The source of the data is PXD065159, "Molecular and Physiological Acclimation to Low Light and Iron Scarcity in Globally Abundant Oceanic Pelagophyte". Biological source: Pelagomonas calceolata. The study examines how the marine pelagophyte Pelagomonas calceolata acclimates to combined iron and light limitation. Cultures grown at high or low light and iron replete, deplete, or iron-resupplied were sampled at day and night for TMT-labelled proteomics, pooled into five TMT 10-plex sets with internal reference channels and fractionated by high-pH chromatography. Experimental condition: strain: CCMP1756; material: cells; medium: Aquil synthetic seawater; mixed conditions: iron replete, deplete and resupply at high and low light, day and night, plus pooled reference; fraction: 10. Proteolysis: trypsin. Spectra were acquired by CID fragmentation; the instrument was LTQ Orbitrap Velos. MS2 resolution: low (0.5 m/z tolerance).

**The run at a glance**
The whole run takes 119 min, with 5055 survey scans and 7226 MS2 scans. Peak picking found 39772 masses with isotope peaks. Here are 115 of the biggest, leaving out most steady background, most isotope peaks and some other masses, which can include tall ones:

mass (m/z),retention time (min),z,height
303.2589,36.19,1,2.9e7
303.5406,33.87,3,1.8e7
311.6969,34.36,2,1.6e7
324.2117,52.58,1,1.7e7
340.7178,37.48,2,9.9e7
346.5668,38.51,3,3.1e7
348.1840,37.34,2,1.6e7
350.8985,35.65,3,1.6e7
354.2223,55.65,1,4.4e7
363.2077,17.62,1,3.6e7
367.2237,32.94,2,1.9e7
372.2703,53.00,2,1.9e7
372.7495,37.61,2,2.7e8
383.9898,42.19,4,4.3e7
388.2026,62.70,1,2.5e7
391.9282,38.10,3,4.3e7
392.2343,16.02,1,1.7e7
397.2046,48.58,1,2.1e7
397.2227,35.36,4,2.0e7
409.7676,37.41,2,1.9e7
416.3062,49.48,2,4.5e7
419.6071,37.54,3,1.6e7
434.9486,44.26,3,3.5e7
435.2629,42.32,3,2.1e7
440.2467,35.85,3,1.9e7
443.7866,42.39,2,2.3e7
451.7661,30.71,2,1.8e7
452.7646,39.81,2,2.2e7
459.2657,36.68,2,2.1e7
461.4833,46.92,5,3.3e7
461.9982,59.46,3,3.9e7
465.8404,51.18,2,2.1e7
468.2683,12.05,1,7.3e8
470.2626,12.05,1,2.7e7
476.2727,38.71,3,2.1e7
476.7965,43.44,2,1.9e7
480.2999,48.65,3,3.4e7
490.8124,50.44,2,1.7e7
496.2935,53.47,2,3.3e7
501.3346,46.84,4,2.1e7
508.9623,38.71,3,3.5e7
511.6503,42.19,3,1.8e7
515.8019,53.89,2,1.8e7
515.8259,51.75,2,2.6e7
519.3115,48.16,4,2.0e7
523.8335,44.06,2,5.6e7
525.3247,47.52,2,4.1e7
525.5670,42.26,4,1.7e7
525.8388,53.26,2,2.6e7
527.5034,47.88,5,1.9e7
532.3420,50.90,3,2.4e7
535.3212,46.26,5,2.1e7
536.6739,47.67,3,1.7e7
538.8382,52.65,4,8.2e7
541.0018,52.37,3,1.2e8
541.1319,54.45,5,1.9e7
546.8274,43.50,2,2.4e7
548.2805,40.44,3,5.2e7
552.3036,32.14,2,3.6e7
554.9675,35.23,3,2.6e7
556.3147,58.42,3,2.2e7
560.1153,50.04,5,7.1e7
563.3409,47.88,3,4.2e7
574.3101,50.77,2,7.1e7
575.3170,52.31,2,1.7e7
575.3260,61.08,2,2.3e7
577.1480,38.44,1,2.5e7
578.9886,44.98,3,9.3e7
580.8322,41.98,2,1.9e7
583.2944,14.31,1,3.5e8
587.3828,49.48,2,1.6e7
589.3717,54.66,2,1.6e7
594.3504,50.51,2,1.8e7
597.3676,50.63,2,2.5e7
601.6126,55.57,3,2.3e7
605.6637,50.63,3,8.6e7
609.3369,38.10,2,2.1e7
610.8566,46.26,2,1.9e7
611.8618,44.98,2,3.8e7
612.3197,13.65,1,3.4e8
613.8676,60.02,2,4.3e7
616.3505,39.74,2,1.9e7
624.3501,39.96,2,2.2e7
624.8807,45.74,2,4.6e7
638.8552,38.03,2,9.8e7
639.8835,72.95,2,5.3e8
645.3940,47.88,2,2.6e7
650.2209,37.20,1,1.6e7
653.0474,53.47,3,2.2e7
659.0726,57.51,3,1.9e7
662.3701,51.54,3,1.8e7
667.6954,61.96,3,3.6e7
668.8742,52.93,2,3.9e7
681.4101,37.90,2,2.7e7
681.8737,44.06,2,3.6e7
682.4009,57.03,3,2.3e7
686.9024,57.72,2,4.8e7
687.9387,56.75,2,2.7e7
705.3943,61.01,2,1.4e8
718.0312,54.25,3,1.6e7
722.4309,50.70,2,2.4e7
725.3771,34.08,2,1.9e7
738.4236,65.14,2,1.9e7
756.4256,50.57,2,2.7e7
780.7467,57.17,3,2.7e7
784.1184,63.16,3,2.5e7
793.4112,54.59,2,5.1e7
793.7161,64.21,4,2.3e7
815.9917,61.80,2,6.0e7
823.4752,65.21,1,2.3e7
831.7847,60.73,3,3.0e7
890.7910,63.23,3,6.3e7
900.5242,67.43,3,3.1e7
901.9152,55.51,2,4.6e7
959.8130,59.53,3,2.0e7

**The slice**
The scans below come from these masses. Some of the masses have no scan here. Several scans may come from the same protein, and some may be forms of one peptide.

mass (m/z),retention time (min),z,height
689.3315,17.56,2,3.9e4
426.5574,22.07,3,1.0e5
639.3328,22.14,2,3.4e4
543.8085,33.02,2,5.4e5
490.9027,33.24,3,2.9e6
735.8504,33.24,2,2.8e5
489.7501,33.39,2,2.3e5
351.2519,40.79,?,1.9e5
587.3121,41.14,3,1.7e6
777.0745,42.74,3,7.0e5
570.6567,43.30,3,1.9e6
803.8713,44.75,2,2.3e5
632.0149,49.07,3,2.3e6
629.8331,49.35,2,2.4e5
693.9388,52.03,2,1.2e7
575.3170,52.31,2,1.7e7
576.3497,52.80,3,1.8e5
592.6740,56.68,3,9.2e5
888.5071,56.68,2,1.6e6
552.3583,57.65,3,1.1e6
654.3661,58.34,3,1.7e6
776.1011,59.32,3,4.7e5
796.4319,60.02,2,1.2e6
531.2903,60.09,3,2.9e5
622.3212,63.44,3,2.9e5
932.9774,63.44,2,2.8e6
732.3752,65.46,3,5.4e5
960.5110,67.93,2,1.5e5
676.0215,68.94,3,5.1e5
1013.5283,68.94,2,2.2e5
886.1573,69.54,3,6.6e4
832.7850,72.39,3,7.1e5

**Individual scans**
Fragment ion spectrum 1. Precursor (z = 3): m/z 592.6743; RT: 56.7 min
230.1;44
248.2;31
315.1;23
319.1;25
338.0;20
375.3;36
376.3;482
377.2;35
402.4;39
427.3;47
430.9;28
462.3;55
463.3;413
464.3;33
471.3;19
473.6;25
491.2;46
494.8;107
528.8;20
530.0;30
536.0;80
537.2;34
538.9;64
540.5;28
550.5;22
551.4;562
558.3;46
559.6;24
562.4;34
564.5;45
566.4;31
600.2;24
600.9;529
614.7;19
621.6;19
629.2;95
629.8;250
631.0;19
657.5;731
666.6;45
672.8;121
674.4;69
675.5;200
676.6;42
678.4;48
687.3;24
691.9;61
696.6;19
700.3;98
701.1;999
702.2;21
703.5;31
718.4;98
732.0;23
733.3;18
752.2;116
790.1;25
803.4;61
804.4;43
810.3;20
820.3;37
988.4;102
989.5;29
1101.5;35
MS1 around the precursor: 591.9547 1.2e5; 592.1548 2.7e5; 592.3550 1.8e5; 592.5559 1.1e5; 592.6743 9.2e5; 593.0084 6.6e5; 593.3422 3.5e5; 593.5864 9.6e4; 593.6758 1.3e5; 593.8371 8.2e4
Interpretation: [TMT6plex]-NC[Carbamidomethyl]GIEGQIVLSK[TMT6plex] 99%
Protein: Uncharacterized protein (PCAL00307_LOCUS4176, A0A7S3ZNC5)
Matched peaks:
y1 376.3
y1 isotope 377.2
b6^2 430.9
y2 463.3
y2 isotope 464.3
b7^2 494.8
b8^2 551.4
b9^2 600.9
b10^2 657.5
b4 674.4
y4 675.5
y4 isotope 676.6
b11^2 701.1
b5 803.4
b7 988.4
b7 isotope 989.5
b8 1101.5

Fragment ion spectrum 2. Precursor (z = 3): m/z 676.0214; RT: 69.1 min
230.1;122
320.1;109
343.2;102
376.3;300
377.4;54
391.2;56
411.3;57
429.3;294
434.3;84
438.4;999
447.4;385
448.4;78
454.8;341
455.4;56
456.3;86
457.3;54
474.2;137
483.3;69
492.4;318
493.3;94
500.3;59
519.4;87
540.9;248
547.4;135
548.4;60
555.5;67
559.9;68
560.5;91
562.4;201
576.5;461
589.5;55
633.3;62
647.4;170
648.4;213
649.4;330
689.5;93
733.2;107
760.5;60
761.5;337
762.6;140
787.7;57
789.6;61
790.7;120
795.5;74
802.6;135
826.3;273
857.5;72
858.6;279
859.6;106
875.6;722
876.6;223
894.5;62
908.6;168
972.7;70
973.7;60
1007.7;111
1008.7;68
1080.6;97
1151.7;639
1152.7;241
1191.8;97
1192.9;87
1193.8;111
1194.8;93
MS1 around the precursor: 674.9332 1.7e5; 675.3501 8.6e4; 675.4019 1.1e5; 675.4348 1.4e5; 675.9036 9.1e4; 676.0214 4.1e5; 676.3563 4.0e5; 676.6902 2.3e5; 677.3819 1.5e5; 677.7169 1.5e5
Interpretation: [TMT6plex]-AFAELFGDAPESDAK[TMT6plex] 99%
Protein: EF-hand domain-containing protein (PECAL_1P19630, A0A8J2SDE6)
Matched peaks:
y1 376.3
y1 isotope 377.4
y6^2 438.4
y2 447.4
b2 448.4
b6^2 454.8
y7^2 or b7-18^2 474.2
b7^2 483.3
b3 519.4
b8^2 540.9
y9^2 559.9
y3 562.4
b9^2 576.5
y10^2 633.3
b4 648.4
y4 649.4
b11^2 689.5
b12^2 733.2
y5-18 760.5
b5 761.5
b5 isotope 762.6
b13^2 790.7
b14^2 826.3
y6-18 857.5
y6-17 858.6
y6-17 isotope 859.6
y6 875.6
y6 isotope 876.6
b6 908.6
b8 1080.6
b9 1151.7
b9 isotope 1152.7

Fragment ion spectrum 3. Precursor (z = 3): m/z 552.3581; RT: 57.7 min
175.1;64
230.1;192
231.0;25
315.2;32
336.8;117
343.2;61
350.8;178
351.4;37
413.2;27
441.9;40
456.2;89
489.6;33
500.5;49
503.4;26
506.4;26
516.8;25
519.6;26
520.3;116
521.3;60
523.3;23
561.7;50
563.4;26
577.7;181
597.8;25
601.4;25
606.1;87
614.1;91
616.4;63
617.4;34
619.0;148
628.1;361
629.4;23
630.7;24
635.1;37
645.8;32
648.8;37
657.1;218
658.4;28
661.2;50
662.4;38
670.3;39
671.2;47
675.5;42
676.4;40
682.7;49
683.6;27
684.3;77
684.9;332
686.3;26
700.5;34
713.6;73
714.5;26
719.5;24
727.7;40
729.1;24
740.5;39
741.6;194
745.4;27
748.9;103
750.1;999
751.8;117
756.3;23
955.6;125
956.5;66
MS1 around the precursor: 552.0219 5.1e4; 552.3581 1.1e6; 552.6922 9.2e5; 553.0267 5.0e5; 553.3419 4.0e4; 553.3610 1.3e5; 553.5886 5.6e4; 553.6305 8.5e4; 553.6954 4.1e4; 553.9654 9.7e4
Interpretation: [TMT6plex]-LK[TMT6plex]PLENTLIR 99%
Protein: Kinesin-like protein (PECAL_4P06480, A0A8J2X0E0)
Matched peaks:
y1 175.1
a1 315.2
b1 343.2
b2^2 350.8
b4^2 456.2
b5^2 520.3
b6^2 577.7
y5 616.4
y5 isotope 617.4
b7-18^2 619.0
b7^2 628.1
y9^2 657.1
b8^2 684.9
b2 700.5
y6 745.4
y8 955.6
y8 isotope 956.5

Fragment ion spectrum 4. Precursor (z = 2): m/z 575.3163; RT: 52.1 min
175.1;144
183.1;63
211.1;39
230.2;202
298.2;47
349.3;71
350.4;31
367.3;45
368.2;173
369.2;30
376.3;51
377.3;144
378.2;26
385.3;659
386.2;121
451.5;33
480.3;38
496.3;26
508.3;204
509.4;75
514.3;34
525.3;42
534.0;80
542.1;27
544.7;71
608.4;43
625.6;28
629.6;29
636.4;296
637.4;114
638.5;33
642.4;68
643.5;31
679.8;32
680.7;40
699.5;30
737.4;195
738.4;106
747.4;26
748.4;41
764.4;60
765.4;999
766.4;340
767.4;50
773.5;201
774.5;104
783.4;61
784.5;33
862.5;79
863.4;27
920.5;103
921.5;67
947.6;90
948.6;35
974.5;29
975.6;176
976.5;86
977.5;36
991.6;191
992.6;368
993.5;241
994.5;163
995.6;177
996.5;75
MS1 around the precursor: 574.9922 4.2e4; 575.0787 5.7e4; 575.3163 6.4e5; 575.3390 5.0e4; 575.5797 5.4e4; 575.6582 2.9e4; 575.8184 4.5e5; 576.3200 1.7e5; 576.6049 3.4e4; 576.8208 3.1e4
Interpretation: [TMT6plex]-FMQEPIR 99%
Protein: RNA helicase (PECAL_3P18410, A0A8J2SPN6)
Matched peaks:
y1 175.1
a1 349.3
y3-18 367.3
y3-17 368.2
y3-17 isotope 369.2
b1 377.3
b1 isotope 378.2
y3 385.3
y3 isotope 386.2
a2 480.3
y4-18 496.3
b2 508.3
b2 isotope 509.4
y4 514.3
a3 608.4
b3 636.4
b3 isotope 637.4
y5 642.4
y5 isotope 643.5
a4 737.4
b4-18 747.4
b4-17 748.4
b4 765.4
b4 isotope 766.4
y6 773.5
y6 isotope 774.5
b5 862.5
b5 isotope 863.4
b6 975.6
b6 isotope 976.5

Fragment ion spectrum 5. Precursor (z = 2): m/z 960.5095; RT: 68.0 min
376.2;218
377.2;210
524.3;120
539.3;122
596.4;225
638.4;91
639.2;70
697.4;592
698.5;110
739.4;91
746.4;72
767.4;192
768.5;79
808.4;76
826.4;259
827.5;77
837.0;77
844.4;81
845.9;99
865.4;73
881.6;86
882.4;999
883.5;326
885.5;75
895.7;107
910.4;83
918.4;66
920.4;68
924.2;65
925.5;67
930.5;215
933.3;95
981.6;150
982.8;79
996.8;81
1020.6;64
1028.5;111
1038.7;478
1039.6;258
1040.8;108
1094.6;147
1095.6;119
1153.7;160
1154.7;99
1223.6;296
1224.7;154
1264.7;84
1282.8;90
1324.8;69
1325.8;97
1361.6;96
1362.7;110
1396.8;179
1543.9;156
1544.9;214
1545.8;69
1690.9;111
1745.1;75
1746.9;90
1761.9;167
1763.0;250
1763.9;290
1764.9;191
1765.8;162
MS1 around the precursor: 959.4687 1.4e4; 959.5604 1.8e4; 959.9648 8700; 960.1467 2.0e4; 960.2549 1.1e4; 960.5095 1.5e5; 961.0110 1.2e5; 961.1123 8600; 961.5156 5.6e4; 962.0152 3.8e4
Interpretation: [TMT6plex]-FFNEDVLETGYK[TMT6plex] 99%
Protein: Uncharacterized protein (PECAL_3P13050, A0A8J2X291)
Matched peaks:
y1 376.2
b2 524.3
y2 539.3
y3 596.4
b3 638.4
y4 697.4
y4 isotope 698.5
a4 739.4
b4 767.4
b4 isotope 768.5
y5-18 808.4
y5 826.4
y5 isotope 827.5
b5-17 865.4
b5 882.4
b5 isotope 883.5
b6 981.6
y7-18 1020.6
y7 1038.7
y7 isotope 1039.6
b7 1094.6
b7 isotope 1095.6
y8 1153.7
y8 isotope 1154.7
b8 1223.6
b8 isotope 1224.7
y9-18 1264.7
y9 1282.8
b9 1324.8
y10 1396.8
y11 1543.9
b11 1544.9
b11 isotope 1545.8

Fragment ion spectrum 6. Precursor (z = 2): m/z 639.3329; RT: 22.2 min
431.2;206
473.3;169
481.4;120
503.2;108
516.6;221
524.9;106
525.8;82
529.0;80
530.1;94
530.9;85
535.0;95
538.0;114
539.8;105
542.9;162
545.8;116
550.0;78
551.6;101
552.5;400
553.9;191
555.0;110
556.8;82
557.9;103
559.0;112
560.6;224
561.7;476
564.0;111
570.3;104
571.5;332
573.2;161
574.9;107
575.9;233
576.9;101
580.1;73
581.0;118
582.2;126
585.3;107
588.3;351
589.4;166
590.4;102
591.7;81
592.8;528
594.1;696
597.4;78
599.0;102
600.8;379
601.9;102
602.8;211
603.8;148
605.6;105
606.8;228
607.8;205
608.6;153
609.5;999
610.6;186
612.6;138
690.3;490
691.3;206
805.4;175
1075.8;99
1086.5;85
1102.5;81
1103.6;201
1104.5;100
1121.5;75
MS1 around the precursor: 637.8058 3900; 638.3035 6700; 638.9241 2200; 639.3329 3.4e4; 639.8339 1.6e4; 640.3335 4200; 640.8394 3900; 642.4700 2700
Interpretation: [TMT6plex]-SRDC[Carbamidomethyl]VGGAAR 99%
Protein: Thioredoxin domain-containing protein (PECAL_6P18010, A0A8J2X4E4)
Matched peaks:
y5 431.2
b2 473.3
y9^2 or b7^2 481.4
b9^2 552.5
b3-18 570.3
b3 588.3
b3 isotope 589.4
y7 690.3
y7 isotope 691.3
y8 805.4
b9-17 1086.5
b9 1103.6
b9 isotope 1104.5

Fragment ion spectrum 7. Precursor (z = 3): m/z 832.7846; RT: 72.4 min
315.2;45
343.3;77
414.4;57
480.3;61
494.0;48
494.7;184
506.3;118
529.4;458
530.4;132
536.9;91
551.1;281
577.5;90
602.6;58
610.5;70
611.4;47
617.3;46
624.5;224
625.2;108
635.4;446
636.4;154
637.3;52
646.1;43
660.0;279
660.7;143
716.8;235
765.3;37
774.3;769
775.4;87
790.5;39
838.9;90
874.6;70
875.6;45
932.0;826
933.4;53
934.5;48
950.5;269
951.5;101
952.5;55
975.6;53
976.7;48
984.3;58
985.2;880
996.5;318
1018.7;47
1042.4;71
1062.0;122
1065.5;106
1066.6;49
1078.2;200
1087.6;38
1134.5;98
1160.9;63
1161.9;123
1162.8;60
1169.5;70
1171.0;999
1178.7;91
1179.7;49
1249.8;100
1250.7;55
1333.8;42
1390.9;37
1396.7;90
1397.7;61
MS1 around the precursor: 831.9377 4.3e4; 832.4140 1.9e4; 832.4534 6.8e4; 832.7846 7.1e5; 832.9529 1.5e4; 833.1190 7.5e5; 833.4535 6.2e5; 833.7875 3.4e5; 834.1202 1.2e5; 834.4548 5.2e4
Interpretation: [TMT6plex]-LADTK[TMT6plex]IFALDEADEMLSR 99%
Protein: RNA helicase (PECAL_3P18410, A0A8J2SPN6)
Matched peaks:
a1 315.2
b1 343.3
b2 414.4
b5^2 494.7
y4 506.3
b3 529.4
b3 isotope 530.4
b6^2 551.1
b7^2 624.5
y11^2 625.2
y5 635.4
y5 isotope 636.4
b8^2 660.0
b9^2 716.8
b10^2 774.3
b11^2 838.9
b13^2 932.0
y8-17 933.4
y8 950.5
y8 isotope 951.5
y15-18^2 975.6
b14^2 996.5
b15^2 1062.0
y9 1065.5
y9 isotope 1066.6
b17^2 1161.9
y10 1178.7
y10 isotope 1179.7
y12 1396.7
y12 isotope 1397.7

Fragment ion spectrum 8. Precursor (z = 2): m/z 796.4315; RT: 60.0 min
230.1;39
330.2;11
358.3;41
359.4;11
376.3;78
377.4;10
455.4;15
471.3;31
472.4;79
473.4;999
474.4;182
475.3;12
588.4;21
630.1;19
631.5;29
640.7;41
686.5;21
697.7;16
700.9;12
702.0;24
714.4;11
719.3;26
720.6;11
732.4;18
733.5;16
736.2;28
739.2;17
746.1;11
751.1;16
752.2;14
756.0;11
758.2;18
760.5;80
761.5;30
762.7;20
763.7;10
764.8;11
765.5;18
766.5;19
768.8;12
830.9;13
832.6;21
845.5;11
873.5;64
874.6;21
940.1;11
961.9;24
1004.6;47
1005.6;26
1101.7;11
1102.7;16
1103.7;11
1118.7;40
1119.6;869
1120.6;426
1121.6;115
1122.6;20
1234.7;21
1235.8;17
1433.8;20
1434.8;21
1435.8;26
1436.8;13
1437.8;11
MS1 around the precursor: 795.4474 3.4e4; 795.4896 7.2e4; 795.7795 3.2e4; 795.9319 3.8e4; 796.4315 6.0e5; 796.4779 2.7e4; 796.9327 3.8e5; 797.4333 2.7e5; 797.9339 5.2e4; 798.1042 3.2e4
Interpretation: [TMT6plex]-QLC[Carbamidomethyl]ELMDPK[TMT6plex] 99%
Protein: Uncharacterized protein (PCAL00307_LOCUS4176, A0A7S3ZNC5)
Matched peaks:
b1 358.3
y1 376.3
y1 isotope 377.4
b2 471.3
y6-18^2 472.4
y2 473.4
y2 isotope 474.4
y3 588.4
b3 631.5
b4 760.5
b4 isotope 761.5
y5 832.6
b5 873.5
b5 isotope 874.6
b6 1004.6
b6 isotope 1005.6
b7 1119.6
b7 isotope 1120.6
y7 1121.6
y7 isotope 1122.6
y8 1234.7
y8 isotope 1235.8

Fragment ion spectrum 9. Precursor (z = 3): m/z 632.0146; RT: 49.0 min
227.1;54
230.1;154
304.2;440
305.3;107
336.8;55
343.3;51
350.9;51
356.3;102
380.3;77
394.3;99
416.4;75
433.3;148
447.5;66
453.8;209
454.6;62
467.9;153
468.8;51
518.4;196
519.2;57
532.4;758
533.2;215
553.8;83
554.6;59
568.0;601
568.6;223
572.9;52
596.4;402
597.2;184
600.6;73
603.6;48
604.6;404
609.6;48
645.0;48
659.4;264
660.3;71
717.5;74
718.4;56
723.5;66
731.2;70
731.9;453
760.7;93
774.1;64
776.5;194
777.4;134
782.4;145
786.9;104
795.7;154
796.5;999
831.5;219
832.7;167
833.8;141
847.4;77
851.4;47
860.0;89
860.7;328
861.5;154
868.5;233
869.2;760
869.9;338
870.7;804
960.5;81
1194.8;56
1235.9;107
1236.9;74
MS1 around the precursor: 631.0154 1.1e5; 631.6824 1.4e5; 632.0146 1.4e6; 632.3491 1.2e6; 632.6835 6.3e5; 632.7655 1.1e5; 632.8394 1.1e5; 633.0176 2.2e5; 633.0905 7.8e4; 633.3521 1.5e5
Interpretation: [TMT6plex]-LK[TMT6plex]SFEATPEEER 99%
Protein: Uncharacterized protein (PECAL_2P31090, A0A8J2SME9)
Matched peaks:
y2 304.2
b1 343.3
b2^2 350.9
b3^2 394.3
y3 433.3
b4^2 467.9
b5^2 532.4
b6^2 568.0
b7-18^2 609.6
y5 659.4
y5 isotope 660.3
b9^2 731.9
y11^2 776.5
y7 831.5
b11^2 860.7
y8 960.5
b7 1235.9
b7 isotope 1236.9

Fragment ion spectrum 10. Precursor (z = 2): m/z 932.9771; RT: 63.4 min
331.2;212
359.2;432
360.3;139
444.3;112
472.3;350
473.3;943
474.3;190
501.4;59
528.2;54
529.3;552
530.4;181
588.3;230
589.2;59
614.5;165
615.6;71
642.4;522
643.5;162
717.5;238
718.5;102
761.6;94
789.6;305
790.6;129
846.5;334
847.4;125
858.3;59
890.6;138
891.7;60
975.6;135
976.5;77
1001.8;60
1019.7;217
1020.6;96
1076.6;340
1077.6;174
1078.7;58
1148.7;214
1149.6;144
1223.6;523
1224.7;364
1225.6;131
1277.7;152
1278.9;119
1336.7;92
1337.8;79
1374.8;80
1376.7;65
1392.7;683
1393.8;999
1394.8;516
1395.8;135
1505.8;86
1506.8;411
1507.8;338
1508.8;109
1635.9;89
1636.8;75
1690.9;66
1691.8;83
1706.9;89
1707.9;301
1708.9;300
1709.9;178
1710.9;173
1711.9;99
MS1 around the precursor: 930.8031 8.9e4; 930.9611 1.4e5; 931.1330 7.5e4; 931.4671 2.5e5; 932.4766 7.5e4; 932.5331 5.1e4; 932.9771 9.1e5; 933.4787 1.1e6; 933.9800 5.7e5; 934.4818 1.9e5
Interpretation: [TMT6plex]-EIGIFTEEEDIQGR 99%
Protein: P-type Ca(2+) transporter (PCAL00307_LOCUS8079, A0A7S3ZSM2)
Matched peaks:
a1 331.2
b1 359.2
y3 360.3
a2 444.3
b2 472.3
y4 473.3
y4 isotope 474.3
a3 501.4
b3 529.3
b3 isotope 530.4
y5 588.3
y5 isotope 589.2
a4 614.5
b4 642.4
b4 isotope 643.5
y6 717.5
y6 isotope 718.5
a5 761.6
b5 789.6
b5 isotope 790.6
y7 846.5
y7 isotope 847.4
b6 890.6
b6 isotope 891.7
y8 975.6
y8 isotope 976.5
b7-18 1001.8
b7 1019.7
b7 isotope 1020.6
y9 1076.6
y9 isotope 1077.6
b8 1148.7
b8 isotope 1149.6
y10 1223.6
y10 isotope 1224.7
b9 1277.7
b9 isotope 1278.9
y11 1336.7
y11 isotope 1337.8
b10-18 1374.8
y12-17 1376.7
b10 1392.7
y12 1393.8
y12 isotope 1394.8
b11 1505.8
y13 1506.8
y13 isotope 1507.8
b13 1690.9
b13 isotope 1691.8

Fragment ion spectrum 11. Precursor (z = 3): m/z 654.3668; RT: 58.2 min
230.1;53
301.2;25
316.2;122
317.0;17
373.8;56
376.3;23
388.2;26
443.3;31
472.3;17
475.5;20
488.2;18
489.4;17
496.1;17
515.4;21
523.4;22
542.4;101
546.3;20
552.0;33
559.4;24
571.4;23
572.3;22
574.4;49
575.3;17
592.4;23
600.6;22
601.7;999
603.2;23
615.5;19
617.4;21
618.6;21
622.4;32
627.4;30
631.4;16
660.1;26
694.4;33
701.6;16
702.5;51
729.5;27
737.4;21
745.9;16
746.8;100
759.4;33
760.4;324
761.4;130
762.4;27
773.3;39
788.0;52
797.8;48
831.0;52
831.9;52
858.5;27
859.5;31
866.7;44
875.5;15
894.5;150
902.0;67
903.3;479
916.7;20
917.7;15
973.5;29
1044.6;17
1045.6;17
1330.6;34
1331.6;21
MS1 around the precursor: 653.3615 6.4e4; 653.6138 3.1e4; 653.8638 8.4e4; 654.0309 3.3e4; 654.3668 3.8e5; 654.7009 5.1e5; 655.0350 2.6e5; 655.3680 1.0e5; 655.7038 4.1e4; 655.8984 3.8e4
Interpretation: [TMT6plex]-ASWADVGGLEDVK[TMT6plex]R 99%
Protein: Vesicle-fusing ATPase (PECAL_6P10320, A0A8J2X3U0)
Matched peaks:
b1 301.2
y3^2 316.2
y4^2 373.8
b2 388.2
y2-17 515.4
y7^2 523.4
a3 546.3
y8^2 552.0
b3 574.4
b3 isotope 575.3
y9^2 601.7
a4 617.4
b4-18 627.4
y11^2 694.4
y4-17 729.5
y4 746.8
b5 760.4
b5 isotope 761.4
y13^2 831.0
y5-17 858.5
b6 859.5
b8 973.5
b11 1330.6
b11 isotope 1331.6

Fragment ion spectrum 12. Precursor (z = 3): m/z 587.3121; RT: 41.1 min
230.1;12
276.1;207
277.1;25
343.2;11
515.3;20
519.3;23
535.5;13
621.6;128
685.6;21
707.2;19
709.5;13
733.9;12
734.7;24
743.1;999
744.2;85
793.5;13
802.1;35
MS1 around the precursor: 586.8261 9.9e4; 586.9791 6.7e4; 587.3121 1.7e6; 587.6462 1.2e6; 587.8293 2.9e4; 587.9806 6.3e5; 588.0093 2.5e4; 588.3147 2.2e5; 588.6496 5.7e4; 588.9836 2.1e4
Interpretation: [TMT6plex]-LATLGGNGRGDQDTR 99%
Protein: EF-hand domain-containing protein (PECAL_1P19630, A0A8J2SDE6)
Matched peaks:
y2 276.1
b1 343.2
b3 515.3
y4 519.3
b11^2 621.6
b13^2 743.1

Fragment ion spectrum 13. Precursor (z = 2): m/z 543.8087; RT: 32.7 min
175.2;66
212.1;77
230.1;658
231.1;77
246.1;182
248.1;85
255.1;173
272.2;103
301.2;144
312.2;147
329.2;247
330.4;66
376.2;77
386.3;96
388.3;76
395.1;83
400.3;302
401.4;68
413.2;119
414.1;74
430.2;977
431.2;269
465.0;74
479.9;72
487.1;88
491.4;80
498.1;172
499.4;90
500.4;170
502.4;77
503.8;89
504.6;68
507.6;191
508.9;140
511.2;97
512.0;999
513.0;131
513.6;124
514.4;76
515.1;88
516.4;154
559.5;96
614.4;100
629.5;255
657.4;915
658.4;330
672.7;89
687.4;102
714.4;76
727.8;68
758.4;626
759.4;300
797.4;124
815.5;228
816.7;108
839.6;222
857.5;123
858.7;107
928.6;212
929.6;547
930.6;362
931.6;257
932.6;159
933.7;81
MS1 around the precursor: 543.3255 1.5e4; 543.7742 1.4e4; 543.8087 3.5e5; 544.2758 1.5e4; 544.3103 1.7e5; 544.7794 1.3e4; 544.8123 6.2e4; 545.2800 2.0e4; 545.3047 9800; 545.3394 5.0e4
Interpretation: [TMT6plex]-VAQETGPR 99%
Protein: ABC1 atypical kinase-like domain-containing protein (PCAL00307_LOCUS19011, A0A7S4A4P0)
Matched peaks:
y1 175.2
y2 272.2
a1 301.2
y3-17 312.2
y3 or b1 329.2
b2 400.3
b2 isotope 401.4
y4-17 413.2
y4 430.2
y4 isotope 431.2
a3 500.4
b4 657.4
b4 isotope 658.4
y6 687.4
y7 758.4
y7 isotope 759.4
b6-18 797.4
b6 815.5
b6 isotope 816.7

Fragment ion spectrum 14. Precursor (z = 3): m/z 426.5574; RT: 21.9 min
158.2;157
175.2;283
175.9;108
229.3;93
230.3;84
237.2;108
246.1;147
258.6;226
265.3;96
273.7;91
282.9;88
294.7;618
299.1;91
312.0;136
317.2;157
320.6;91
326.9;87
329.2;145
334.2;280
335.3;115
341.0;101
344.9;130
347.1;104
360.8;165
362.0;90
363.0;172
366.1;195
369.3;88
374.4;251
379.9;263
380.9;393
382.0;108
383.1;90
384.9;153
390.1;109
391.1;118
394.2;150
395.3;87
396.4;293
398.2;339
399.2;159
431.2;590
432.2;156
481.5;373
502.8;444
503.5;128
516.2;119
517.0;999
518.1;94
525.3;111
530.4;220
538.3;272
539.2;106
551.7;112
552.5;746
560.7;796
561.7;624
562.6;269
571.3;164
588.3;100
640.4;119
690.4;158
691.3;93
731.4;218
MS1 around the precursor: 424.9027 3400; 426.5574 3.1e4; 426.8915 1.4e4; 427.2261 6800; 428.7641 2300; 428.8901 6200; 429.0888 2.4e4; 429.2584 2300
Same neutral mass as scan 6, at another charge and at about the same time. Recurring here: that scan's b3, b9^2, y5 and y7.
Interpretation: [TMT6plex]-SRDC[Carbamidomethyl]VGGAAR 99%
Protein: Thioredoxin domain-containing protein (PECAL_6P18010, A0A8J2X4E4)
Matched peaks:
y1 175.2
y2 246.1
b3^2 294.7
y3 or b1 317.2
y4 374.4
y5 431.2
y5 isotope 432.2
y9^2 or b7^2 481.5
b8^2 517.0
y6 530.4
b9^2 552.5
b3 588.3
y7 690.4
y7 isotope 691.3

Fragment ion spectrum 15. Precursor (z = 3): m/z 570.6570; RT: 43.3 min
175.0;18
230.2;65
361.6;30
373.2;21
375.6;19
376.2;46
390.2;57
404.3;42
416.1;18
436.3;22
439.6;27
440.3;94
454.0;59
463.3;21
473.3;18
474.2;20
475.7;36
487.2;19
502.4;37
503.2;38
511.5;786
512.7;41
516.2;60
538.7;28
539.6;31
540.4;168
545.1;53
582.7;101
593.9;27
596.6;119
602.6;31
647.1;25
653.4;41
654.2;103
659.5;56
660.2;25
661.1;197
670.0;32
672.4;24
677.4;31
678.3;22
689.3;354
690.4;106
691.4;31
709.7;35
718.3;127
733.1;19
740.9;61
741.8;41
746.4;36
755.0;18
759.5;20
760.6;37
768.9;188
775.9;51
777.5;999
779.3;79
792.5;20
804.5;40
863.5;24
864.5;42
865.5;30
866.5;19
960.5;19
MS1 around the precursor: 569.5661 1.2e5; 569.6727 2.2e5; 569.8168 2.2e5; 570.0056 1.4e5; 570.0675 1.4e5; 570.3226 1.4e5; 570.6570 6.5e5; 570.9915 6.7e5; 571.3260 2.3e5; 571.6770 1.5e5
Interpretation: [TMT6plex]-YK[TMT6plex]GVDGIENTR 99%
Protein: Plastid light harvesting protein (PECAL_5P18090, A0A8J2SUI6)
Matched peaks:
y3 390.2
y10^3 440.3
b5^2 511.5
b7^2 596.6
y10^2 659.5
b8^2 661.1
y6 689.3
y6 isotope 690.4
b9^2 718.3
b10^2 768.9
y7 804.5
y9 960.5

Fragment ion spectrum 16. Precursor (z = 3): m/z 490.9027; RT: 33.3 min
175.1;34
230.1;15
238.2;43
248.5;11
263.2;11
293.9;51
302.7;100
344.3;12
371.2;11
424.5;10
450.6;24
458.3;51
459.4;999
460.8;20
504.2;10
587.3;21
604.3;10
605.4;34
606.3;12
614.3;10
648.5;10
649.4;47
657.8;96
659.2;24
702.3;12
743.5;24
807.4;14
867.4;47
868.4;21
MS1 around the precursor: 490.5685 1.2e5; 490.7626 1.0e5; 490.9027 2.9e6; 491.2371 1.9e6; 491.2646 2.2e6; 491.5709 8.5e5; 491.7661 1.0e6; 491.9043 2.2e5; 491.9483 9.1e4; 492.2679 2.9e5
Interpretation: [TMT6plex]-NC[Carbamidomethyl]TFDESGRR 99%
Protein: Eukaryotic translation initiation factor 3 subunit I (PECAL_2P05910, A0A8J2SAB1)
Matched peaks:
y1 175.1
y4^2 238.2
y5-18^2 293.9
y5^2 302.7
b1 344.3
y4-17 458.3
b2 504.2
b3 605.4
b3 isotope 606.3
b5 867.4
b5 isotope 868.4

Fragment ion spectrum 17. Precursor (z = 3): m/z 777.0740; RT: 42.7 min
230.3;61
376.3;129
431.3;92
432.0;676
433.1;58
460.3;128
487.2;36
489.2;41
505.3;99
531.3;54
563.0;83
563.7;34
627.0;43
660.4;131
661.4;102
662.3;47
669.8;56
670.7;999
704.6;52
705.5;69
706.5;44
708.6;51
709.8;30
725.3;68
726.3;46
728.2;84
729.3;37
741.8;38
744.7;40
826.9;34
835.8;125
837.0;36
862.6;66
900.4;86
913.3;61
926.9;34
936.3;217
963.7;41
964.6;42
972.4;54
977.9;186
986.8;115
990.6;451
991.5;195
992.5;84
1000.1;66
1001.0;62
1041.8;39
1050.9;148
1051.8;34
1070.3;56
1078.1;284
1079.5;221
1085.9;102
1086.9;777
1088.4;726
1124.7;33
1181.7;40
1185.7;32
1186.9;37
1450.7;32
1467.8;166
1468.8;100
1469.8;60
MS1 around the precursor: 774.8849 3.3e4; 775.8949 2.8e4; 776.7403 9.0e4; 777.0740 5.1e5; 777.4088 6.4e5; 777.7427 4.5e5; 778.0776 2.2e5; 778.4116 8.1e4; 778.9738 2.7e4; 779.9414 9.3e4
Interpretation: [TMT6plex]-TEAENTDSQFDK[TMT6plex]EK[TMT6plex] 99%
Protein: Uncharacterized protein (PCAL00307_LOCUS4176, A0A7S3ZNC5)
Matched peaks:
y1 376.3
y3^2 432.0
b2 460.3
y2 505.3
b3 531.3
y5^2 563.0
y6^2 627.0
b4 660.4
y7^2 670.7
y8^2 728.2
y10^2 835.8
y3 862.6
y11^2 900.4
b12^2 913.3
b13^2 977.9
b7 990.6
b7 isotope 991.5
y13^2 1000.1
y5 1124.7
b11-17 1450.7
b11 1467.8
b11 isotope 1468.8

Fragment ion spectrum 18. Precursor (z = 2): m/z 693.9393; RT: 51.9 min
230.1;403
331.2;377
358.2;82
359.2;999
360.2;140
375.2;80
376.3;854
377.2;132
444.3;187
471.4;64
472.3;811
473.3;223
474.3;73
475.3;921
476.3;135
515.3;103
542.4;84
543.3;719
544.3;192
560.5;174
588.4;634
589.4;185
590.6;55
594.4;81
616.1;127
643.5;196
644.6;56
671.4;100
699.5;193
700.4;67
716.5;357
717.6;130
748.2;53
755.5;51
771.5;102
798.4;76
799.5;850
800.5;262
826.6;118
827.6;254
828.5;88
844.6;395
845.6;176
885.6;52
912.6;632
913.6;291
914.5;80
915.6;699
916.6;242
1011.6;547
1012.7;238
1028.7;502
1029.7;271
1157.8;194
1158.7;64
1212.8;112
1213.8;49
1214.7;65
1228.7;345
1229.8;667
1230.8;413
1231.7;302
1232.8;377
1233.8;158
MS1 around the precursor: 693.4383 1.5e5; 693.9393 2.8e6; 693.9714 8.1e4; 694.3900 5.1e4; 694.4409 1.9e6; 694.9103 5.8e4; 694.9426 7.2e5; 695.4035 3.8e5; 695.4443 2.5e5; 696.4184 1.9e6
Interpretation: [TMT6plex]-ELAQQIVK[TMT6plex] 99%
Protein: RNA helicase (PECAL_3P18410, A0A8J2SPN6)
Matched peaks:
a1 331.2
b1 359.2
b1 isotope 360.2
y1 376.3
y1 isotope 377.2
a2 444.3
b2 472.3
b2 isotope 473.3
y2 475.3
y2 isotope 476.3
a3 515.3
b3 543.3
b3 isotope 544.3
y3 588.4
y3 isotope 589.4
b4 671.4
y4-17 699.5
y4-17 isotope 700.4
y4 716.5
y4 isotope 717.6
a5 771.5
b5 799.5
b5 isotope 800.5
y5-17 827.6
y5-17 isotope 828.5
y5 844.6
y5 isotope 845.6
b6 912.6
b6 isotope 913.6
y6 915.6
y6 isotope 916.6
b7 1011.6
b7 isotope 1012.7
y7 1028.7
y7 isotope 1029.7

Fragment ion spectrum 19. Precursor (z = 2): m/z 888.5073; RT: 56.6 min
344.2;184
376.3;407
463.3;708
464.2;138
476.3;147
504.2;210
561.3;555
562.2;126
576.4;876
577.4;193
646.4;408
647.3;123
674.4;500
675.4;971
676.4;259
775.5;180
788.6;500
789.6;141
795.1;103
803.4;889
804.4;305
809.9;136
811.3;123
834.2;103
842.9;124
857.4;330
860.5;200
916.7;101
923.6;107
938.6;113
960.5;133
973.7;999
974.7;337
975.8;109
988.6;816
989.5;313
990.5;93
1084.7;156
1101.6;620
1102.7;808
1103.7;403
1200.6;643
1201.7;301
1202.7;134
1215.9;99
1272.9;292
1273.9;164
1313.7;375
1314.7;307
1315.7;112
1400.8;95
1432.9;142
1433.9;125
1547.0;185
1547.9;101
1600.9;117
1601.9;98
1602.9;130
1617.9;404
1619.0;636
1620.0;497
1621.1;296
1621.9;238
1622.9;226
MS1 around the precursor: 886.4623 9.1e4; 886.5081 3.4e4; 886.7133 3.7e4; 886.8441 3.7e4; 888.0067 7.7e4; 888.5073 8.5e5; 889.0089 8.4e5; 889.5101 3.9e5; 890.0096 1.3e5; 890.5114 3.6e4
Same neutral mass as scan 1, in a different charge state and at about the same time. Shared peaks include that scan's b4, b5, b7, b8, y1, y2 and y4.
Interpretation: [TMT6plex]-NC[Carbamidomethyl]GIEGQIVLSK[TMT6plex] 99%
Protein: Uncharacterized protein (PCAL00307_LOCUS4176, A0A7S3ZNC5)
Matched peaks:
b1 344.2
y1 376.3
y2 463.3
y2 isotope 464.2
a2 476.3
b2 504.2
b3 561.3
b3 isotope 562.2
y3 576.4
y3 isotope 577.4
a4 646.4
b4 674.4
y4 675.4
y4 isotope 676.4
a5 775.5
y5 788.6
y5 isotope 789.6
b5 803.4
b5 isotope 804.4
b6 860.5
y6 916.7
a7 960.5
y7 973.7
y7 isotope 974.7
b7 988.6
b7 isotope 989.5
y8-18 1084.7
b8 1101.6
y8 1102.7
y8 isotope 1103.7
b9 1200.6
b9 isotope 1201.7
y9 1215.9
y10 1272.9
y10 isotope 1273.9
b10 1313.7
b10 isotope 1314.7
b11 1400.8
y11 1432.9
y11 isotope 1433.9

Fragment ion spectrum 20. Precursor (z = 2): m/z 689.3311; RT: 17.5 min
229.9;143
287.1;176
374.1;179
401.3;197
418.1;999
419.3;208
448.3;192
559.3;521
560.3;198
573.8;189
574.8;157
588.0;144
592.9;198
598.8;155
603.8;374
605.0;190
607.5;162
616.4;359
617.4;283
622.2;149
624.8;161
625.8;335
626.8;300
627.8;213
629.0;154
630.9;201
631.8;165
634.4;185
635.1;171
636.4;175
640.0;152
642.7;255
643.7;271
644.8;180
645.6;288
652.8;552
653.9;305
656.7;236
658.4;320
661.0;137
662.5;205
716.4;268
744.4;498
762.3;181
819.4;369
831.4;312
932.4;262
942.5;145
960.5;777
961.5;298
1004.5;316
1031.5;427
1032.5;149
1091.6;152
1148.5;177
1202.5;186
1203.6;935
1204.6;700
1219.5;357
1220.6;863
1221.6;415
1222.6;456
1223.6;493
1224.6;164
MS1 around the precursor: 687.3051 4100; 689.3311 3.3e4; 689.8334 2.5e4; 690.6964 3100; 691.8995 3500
Interpretation: [TMT6plex]-GSGQGGASEAGDR 99%
Protein: Vesicle-fusing ATPase (PECAL_6P10320, A0A8J2X3U0)
Matched peaks:
b1 287.1
b2 374.1
y4-17 or y9-18^2 401.3
y4 418.1
y4 isotope 419.3
b4 559.3
b4 isotope 560.3
b5 616.4
y6 634.4
b7 744.4
y8 762.3
y9 819.4
b8 831.4
b9-18 942.5
b9 960.5
b9 isotope 961.5
y11 1004.5
b10 1031.5
b10 isotope 1032.5
y12 1091.6
b12 1203.6
b12 isotope 1204.6

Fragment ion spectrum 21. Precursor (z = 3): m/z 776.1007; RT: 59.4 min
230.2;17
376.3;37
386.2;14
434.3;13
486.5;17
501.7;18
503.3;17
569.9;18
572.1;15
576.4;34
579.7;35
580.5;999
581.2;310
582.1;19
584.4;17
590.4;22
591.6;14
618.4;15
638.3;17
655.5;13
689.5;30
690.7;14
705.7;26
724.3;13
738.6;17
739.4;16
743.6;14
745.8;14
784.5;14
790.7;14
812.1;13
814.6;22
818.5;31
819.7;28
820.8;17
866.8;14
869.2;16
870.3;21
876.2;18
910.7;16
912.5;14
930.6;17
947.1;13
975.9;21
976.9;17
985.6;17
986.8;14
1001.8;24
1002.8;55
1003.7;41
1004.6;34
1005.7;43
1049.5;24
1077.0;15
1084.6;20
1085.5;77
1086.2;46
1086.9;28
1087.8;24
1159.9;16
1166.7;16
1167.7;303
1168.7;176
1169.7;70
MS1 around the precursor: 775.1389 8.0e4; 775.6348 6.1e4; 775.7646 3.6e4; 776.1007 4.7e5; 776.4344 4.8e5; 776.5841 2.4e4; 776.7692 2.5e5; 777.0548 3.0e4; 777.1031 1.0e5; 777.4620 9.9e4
Interpretation: [TMT6plex]-GFGVVEFSDPK[TMT6plex]EAEK[TMT6plex] 99%
Protein: RRM domain-containing protein (PECAL_1P00270, A0A8J2SWV1)
Matched peaks:
y1 376.3
y3 576.4
y6^2 580.5
b4 590.4
b5 689.5
b5 isotope 690.7
b6 818.5
b9 1167.7
b9 isotope 1168.7

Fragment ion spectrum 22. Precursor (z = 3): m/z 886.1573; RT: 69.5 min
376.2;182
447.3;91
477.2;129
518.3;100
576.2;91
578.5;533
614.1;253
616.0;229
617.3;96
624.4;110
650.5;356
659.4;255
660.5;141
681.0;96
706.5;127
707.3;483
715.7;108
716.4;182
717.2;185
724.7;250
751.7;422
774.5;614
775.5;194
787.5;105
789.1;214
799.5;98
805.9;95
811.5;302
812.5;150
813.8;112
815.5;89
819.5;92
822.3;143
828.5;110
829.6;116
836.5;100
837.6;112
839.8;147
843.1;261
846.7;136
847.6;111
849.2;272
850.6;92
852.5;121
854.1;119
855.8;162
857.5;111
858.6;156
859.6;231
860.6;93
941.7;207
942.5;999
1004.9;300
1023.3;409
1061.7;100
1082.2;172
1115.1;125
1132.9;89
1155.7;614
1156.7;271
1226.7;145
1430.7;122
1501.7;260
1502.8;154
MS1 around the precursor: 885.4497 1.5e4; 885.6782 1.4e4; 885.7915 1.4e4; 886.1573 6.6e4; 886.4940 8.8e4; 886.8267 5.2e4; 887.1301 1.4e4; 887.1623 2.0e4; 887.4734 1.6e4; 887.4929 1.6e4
Interpretation: [TMT6plex]-MIEALAEENSLAPGNIPTVTK[TMT6plex] 90%
Protein: Uncharacterized protein (PECAL_3P13050, A0A8J2X291)
Matched peaks:
y1 376.2
y2 477.2
y3 576.2
y9^2 578.5
y10^2 614.1
b10-18^2 650.5
b10^2 or y4-18 659.4
b11^2 715.7
b12^2 751.7
y5 774.5
y5 isotope 775.5
b5 787.5
b14-18^2 819.5
b14^2 828.5
b6 858.6
b16^2 942.5
y9 1155.7
y9 isotope 1156.7
y10 1226.7
b11 1430.7
b12 1501.7
b12 isotope 1502.8

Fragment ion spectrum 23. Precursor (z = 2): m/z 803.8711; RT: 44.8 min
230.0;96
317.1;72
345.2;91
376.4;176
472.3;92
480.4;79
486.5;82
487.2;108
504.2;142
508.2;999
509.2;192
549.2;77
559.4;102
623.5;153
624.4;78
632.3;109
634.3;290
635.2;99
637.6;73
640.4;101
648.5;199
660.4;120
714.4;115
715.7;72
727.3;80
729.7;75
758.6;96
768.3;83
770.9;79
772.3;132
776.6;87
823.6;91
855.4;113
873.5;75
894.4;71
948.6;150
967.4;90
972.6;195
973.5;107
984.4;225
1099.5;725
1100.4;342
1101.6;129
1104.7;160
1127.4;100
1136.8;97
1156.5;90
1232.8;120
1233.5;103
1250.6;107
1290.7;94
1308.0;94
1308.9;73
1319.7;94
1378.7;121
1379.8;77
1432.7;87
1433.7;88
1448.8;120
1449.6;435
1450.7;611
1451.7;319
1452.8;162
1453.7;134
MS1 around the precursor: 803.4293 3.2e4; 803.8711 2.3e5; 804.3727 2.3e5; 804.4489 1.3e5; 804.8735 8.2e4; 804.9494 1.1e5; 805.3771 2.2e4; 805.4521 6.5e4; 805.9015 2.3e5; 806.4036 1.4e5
Interpretation: [TMT6plex]-SYC[Carbamidomethyl]SGAEDGYIR 99%
Protein: Eukaryotic translation initiation factor 3 subunit I (PECAL_2P05910, A0A8J2SAB1)
Matched peaks:
b1 317.1
b2 480.4
y4 508.2
y4 isotope 509.2
y5 623.5
y5 isotope 624.4
b3 640.4
b4 727.3
y7 823.6
b6 855.4
y9 967.4
b7 984.4
b8 1099.5
b8 isotope 1100.4
y10 1127.4
b9 1156.5
y11 1290.7
b10 1319.7
b11 1432.7
b11 isotope 1433.7

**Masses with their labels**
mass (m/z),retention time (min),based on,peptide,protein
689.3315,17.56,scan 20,[TMT6plex]-GSGQGGASEAGDR,Vesicle-fusing ATPase (A0A8J2X3U0)
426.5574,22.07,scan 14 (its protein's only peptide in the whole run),[TMT6plex]-SRDC[Carbamidomethyl]VGGAAR,Thioredoxin domain-containing protein (A0A8J2X4E4) (rests on one peptide)
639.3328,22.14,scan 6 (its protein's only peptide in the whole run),[TMT6plex]-SRDC[Carbamidomethyl]VGGAAR,Thioredoxin domain-containing protein (A0A8J2X4E4) (rests on one peptide)
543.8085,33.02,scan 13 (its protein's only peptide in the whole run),[TMT6plex]-VAQETGPR,ABC1 atypical kinase-like domain-containing protein (A0A7S4A4P0) (rests on one peptide)
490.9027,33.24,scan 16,[TMT6plex]-NC[Carbamidomethyl]TFDESGRR,Eukaryotic translation initiation factor 3 subunit I (A0A8J2SAB1)
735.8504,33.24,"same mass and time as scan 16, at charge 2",[TMT6plex]-NC[Carbamidomethyl]TFDESGRR,Eukaryotic translation initiation factor 3 subunit I (A0A8J2SAB1)
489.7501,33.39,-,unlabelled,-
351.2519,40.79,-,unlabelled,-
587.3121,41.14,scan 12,[TMT6plex]-LATLGGNGRGDQDTR,EF-hand domain-containing protein (A0A8J2SDE6)
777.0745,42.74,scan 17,[TMT6plex]-TEAENTDSQFDK[TMT6plex]EK[TMT6plex],Uncharacterized protein (A0A7S3ZNC5)
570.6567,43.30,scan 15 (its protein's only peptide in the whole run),[TMT6plex]-YK[TMT6plex]GVDGIENTR,Plastid light harvesting protein (A0A8J2SUI6) (rests on one peptide)
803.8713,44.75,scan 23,[TMT6plex]-SYC[Carbamidomethyl]SGAEDGYIR,Eukaryotic translation initiation factor 3 subunit I (A0A8J2SAB1)
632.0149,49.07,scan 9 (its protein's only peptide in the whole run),[TMT6plex]-LK[TMT6plex]SFEATPEEER,Uncharacterized protein (A0A8J2SME9) (rests on one peptide)
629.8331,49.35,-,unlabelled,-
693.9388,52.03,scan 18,[TMT6plex]-ELAQQIVK[TMT6plex],RNA helicase (A0A8J2SPN6)
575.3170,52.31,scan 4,[TMT6plex]-FMQEPIR,RNA helicase (A0A8J2SPN6)
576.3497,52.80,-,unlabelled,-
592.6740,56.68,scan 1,[TMT6plex]-NC[Carbamidomethyl]GIEGQIVLSK[TMT6plex],Uncharacterized protein (A0A7S3ZNC5)
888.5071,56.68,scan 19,[TMT6plex]-NC[Carbamidomethyl]GIEGQIVLSK[TMT6plex],Uncharacterized protein (A0A7S3ZNC5)
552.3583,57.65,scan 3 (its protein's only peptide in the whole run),[TMT6plex]-LK[TMT6plex]PLENTLIR,Kinesin-like protein (A0A8J2X0E0) (rests on one peptide)
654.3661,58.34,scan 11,[TMT6plex]-ASWADVGGLEDVK[TMT6plex]R,Vesicle-fusing ATPase (A0A8J2X3U0)
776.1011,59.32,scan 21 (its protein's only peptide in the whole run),[TMT6plex]-GFGVVEFSDPK[TMT6plex]EAEK[TMT6plex],RRM domain-containing protein (A0A8J2SWV1) (rests on one peptide)
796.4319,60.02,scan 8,[TMT6plex]-QLC[Carbamidomethyl]ELMDPK[TMT6plex],Uncharacterized protein (A0A7S3ZNC5)
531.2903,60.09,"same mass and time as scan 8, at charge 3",[TMT6plex]-QLC[Carbamidomethyl]ELMDPK[TMT6plex],Uncharacterized protein (A0A7S3ZNC5)
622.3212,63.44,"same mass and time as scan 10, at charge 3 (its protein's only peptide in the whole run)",[TMT6plex]-EIGIFTEEEDIQGR,P-type Ca(2+) transporter (A0A7S3ZSM2) (rests on one peptide)
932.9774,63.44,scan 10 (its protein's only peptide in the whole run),[TMT6plex]-EIGIFTEEEDIQGR,P-type Ca(2+) transporter (A0A7S3ZSM2) (rests on one peptide)
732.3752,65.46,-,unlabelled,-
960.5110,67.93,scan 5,[TMT6plex]-FFNEDVLETGYK[TMT6plex],Uncharacterized protein (A0A8J2X291)
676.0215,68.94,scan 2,[TMT6plex]-AFAELFGDAPESDAK[TMT6plex],EF-hand domain-containing protein (A0A8J2SDE6)
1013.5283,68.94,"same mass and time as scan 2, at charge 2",[TMT6plex]-AFAELFGDAPESDAK[TMT6plex],EF-hand domain-containing protein (A0A8J2SDE6)
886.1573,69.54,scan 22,[TMT6plex]-MIEALAEENSLAPGNIPTVTK[TMT6plex],Uncharacterized protein (A0A8J2X291)
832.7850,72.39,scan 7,[TMT6plex]-LADTK[TMT6plex]IFALDEADEMLSR,RNA helicase (A0A8J2SPN6)

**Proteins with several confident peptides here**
- Scans 1, 8, 17 and 19: 3 peptides of Uncharacterized protein (PCAL00307_LOCUS4176, A0A7S3ZNC5). These scans cover residues 237-245, 377-390 and 485-496 of its 577 residues.
- Scans 2 and 12: 2 peptides of EF-hand domain-containing protein (PECAL_1P19630, A0A8J2SDE6). These scans cover residues 386-400 and 625-639 of its 771 residues.
- Scans 4, 7 and 18: 3 peptides of RNA helicase (PECAL_3P18410, A0A8J2SPN6). These scans cover residues 108-115, 169-186 and 223-229 of its 402 residues.
- Scans 5 and 22: 2 peptides of Uncharacterized protein (PECAL_3P13050, A0A8J2X291). These scans cover residues 1079-1099 and 4094-4105 of its 4521 residues.
- Scans 11 and 20: 2 peptides of Vesicle-fusing ATPase (PECAL_6P10320, A0A8J2X3U0). These scans cover residues 508-521 and 621-633 of its 808 residues.
- Scans 16 and 23: 2 peptides of Eukaryotic translation initiation factor 3 subunit I (PECAL_2P05910, A0A8J2SAB1). These scans cover residues 98-107 and 309-320 of its 343 residues.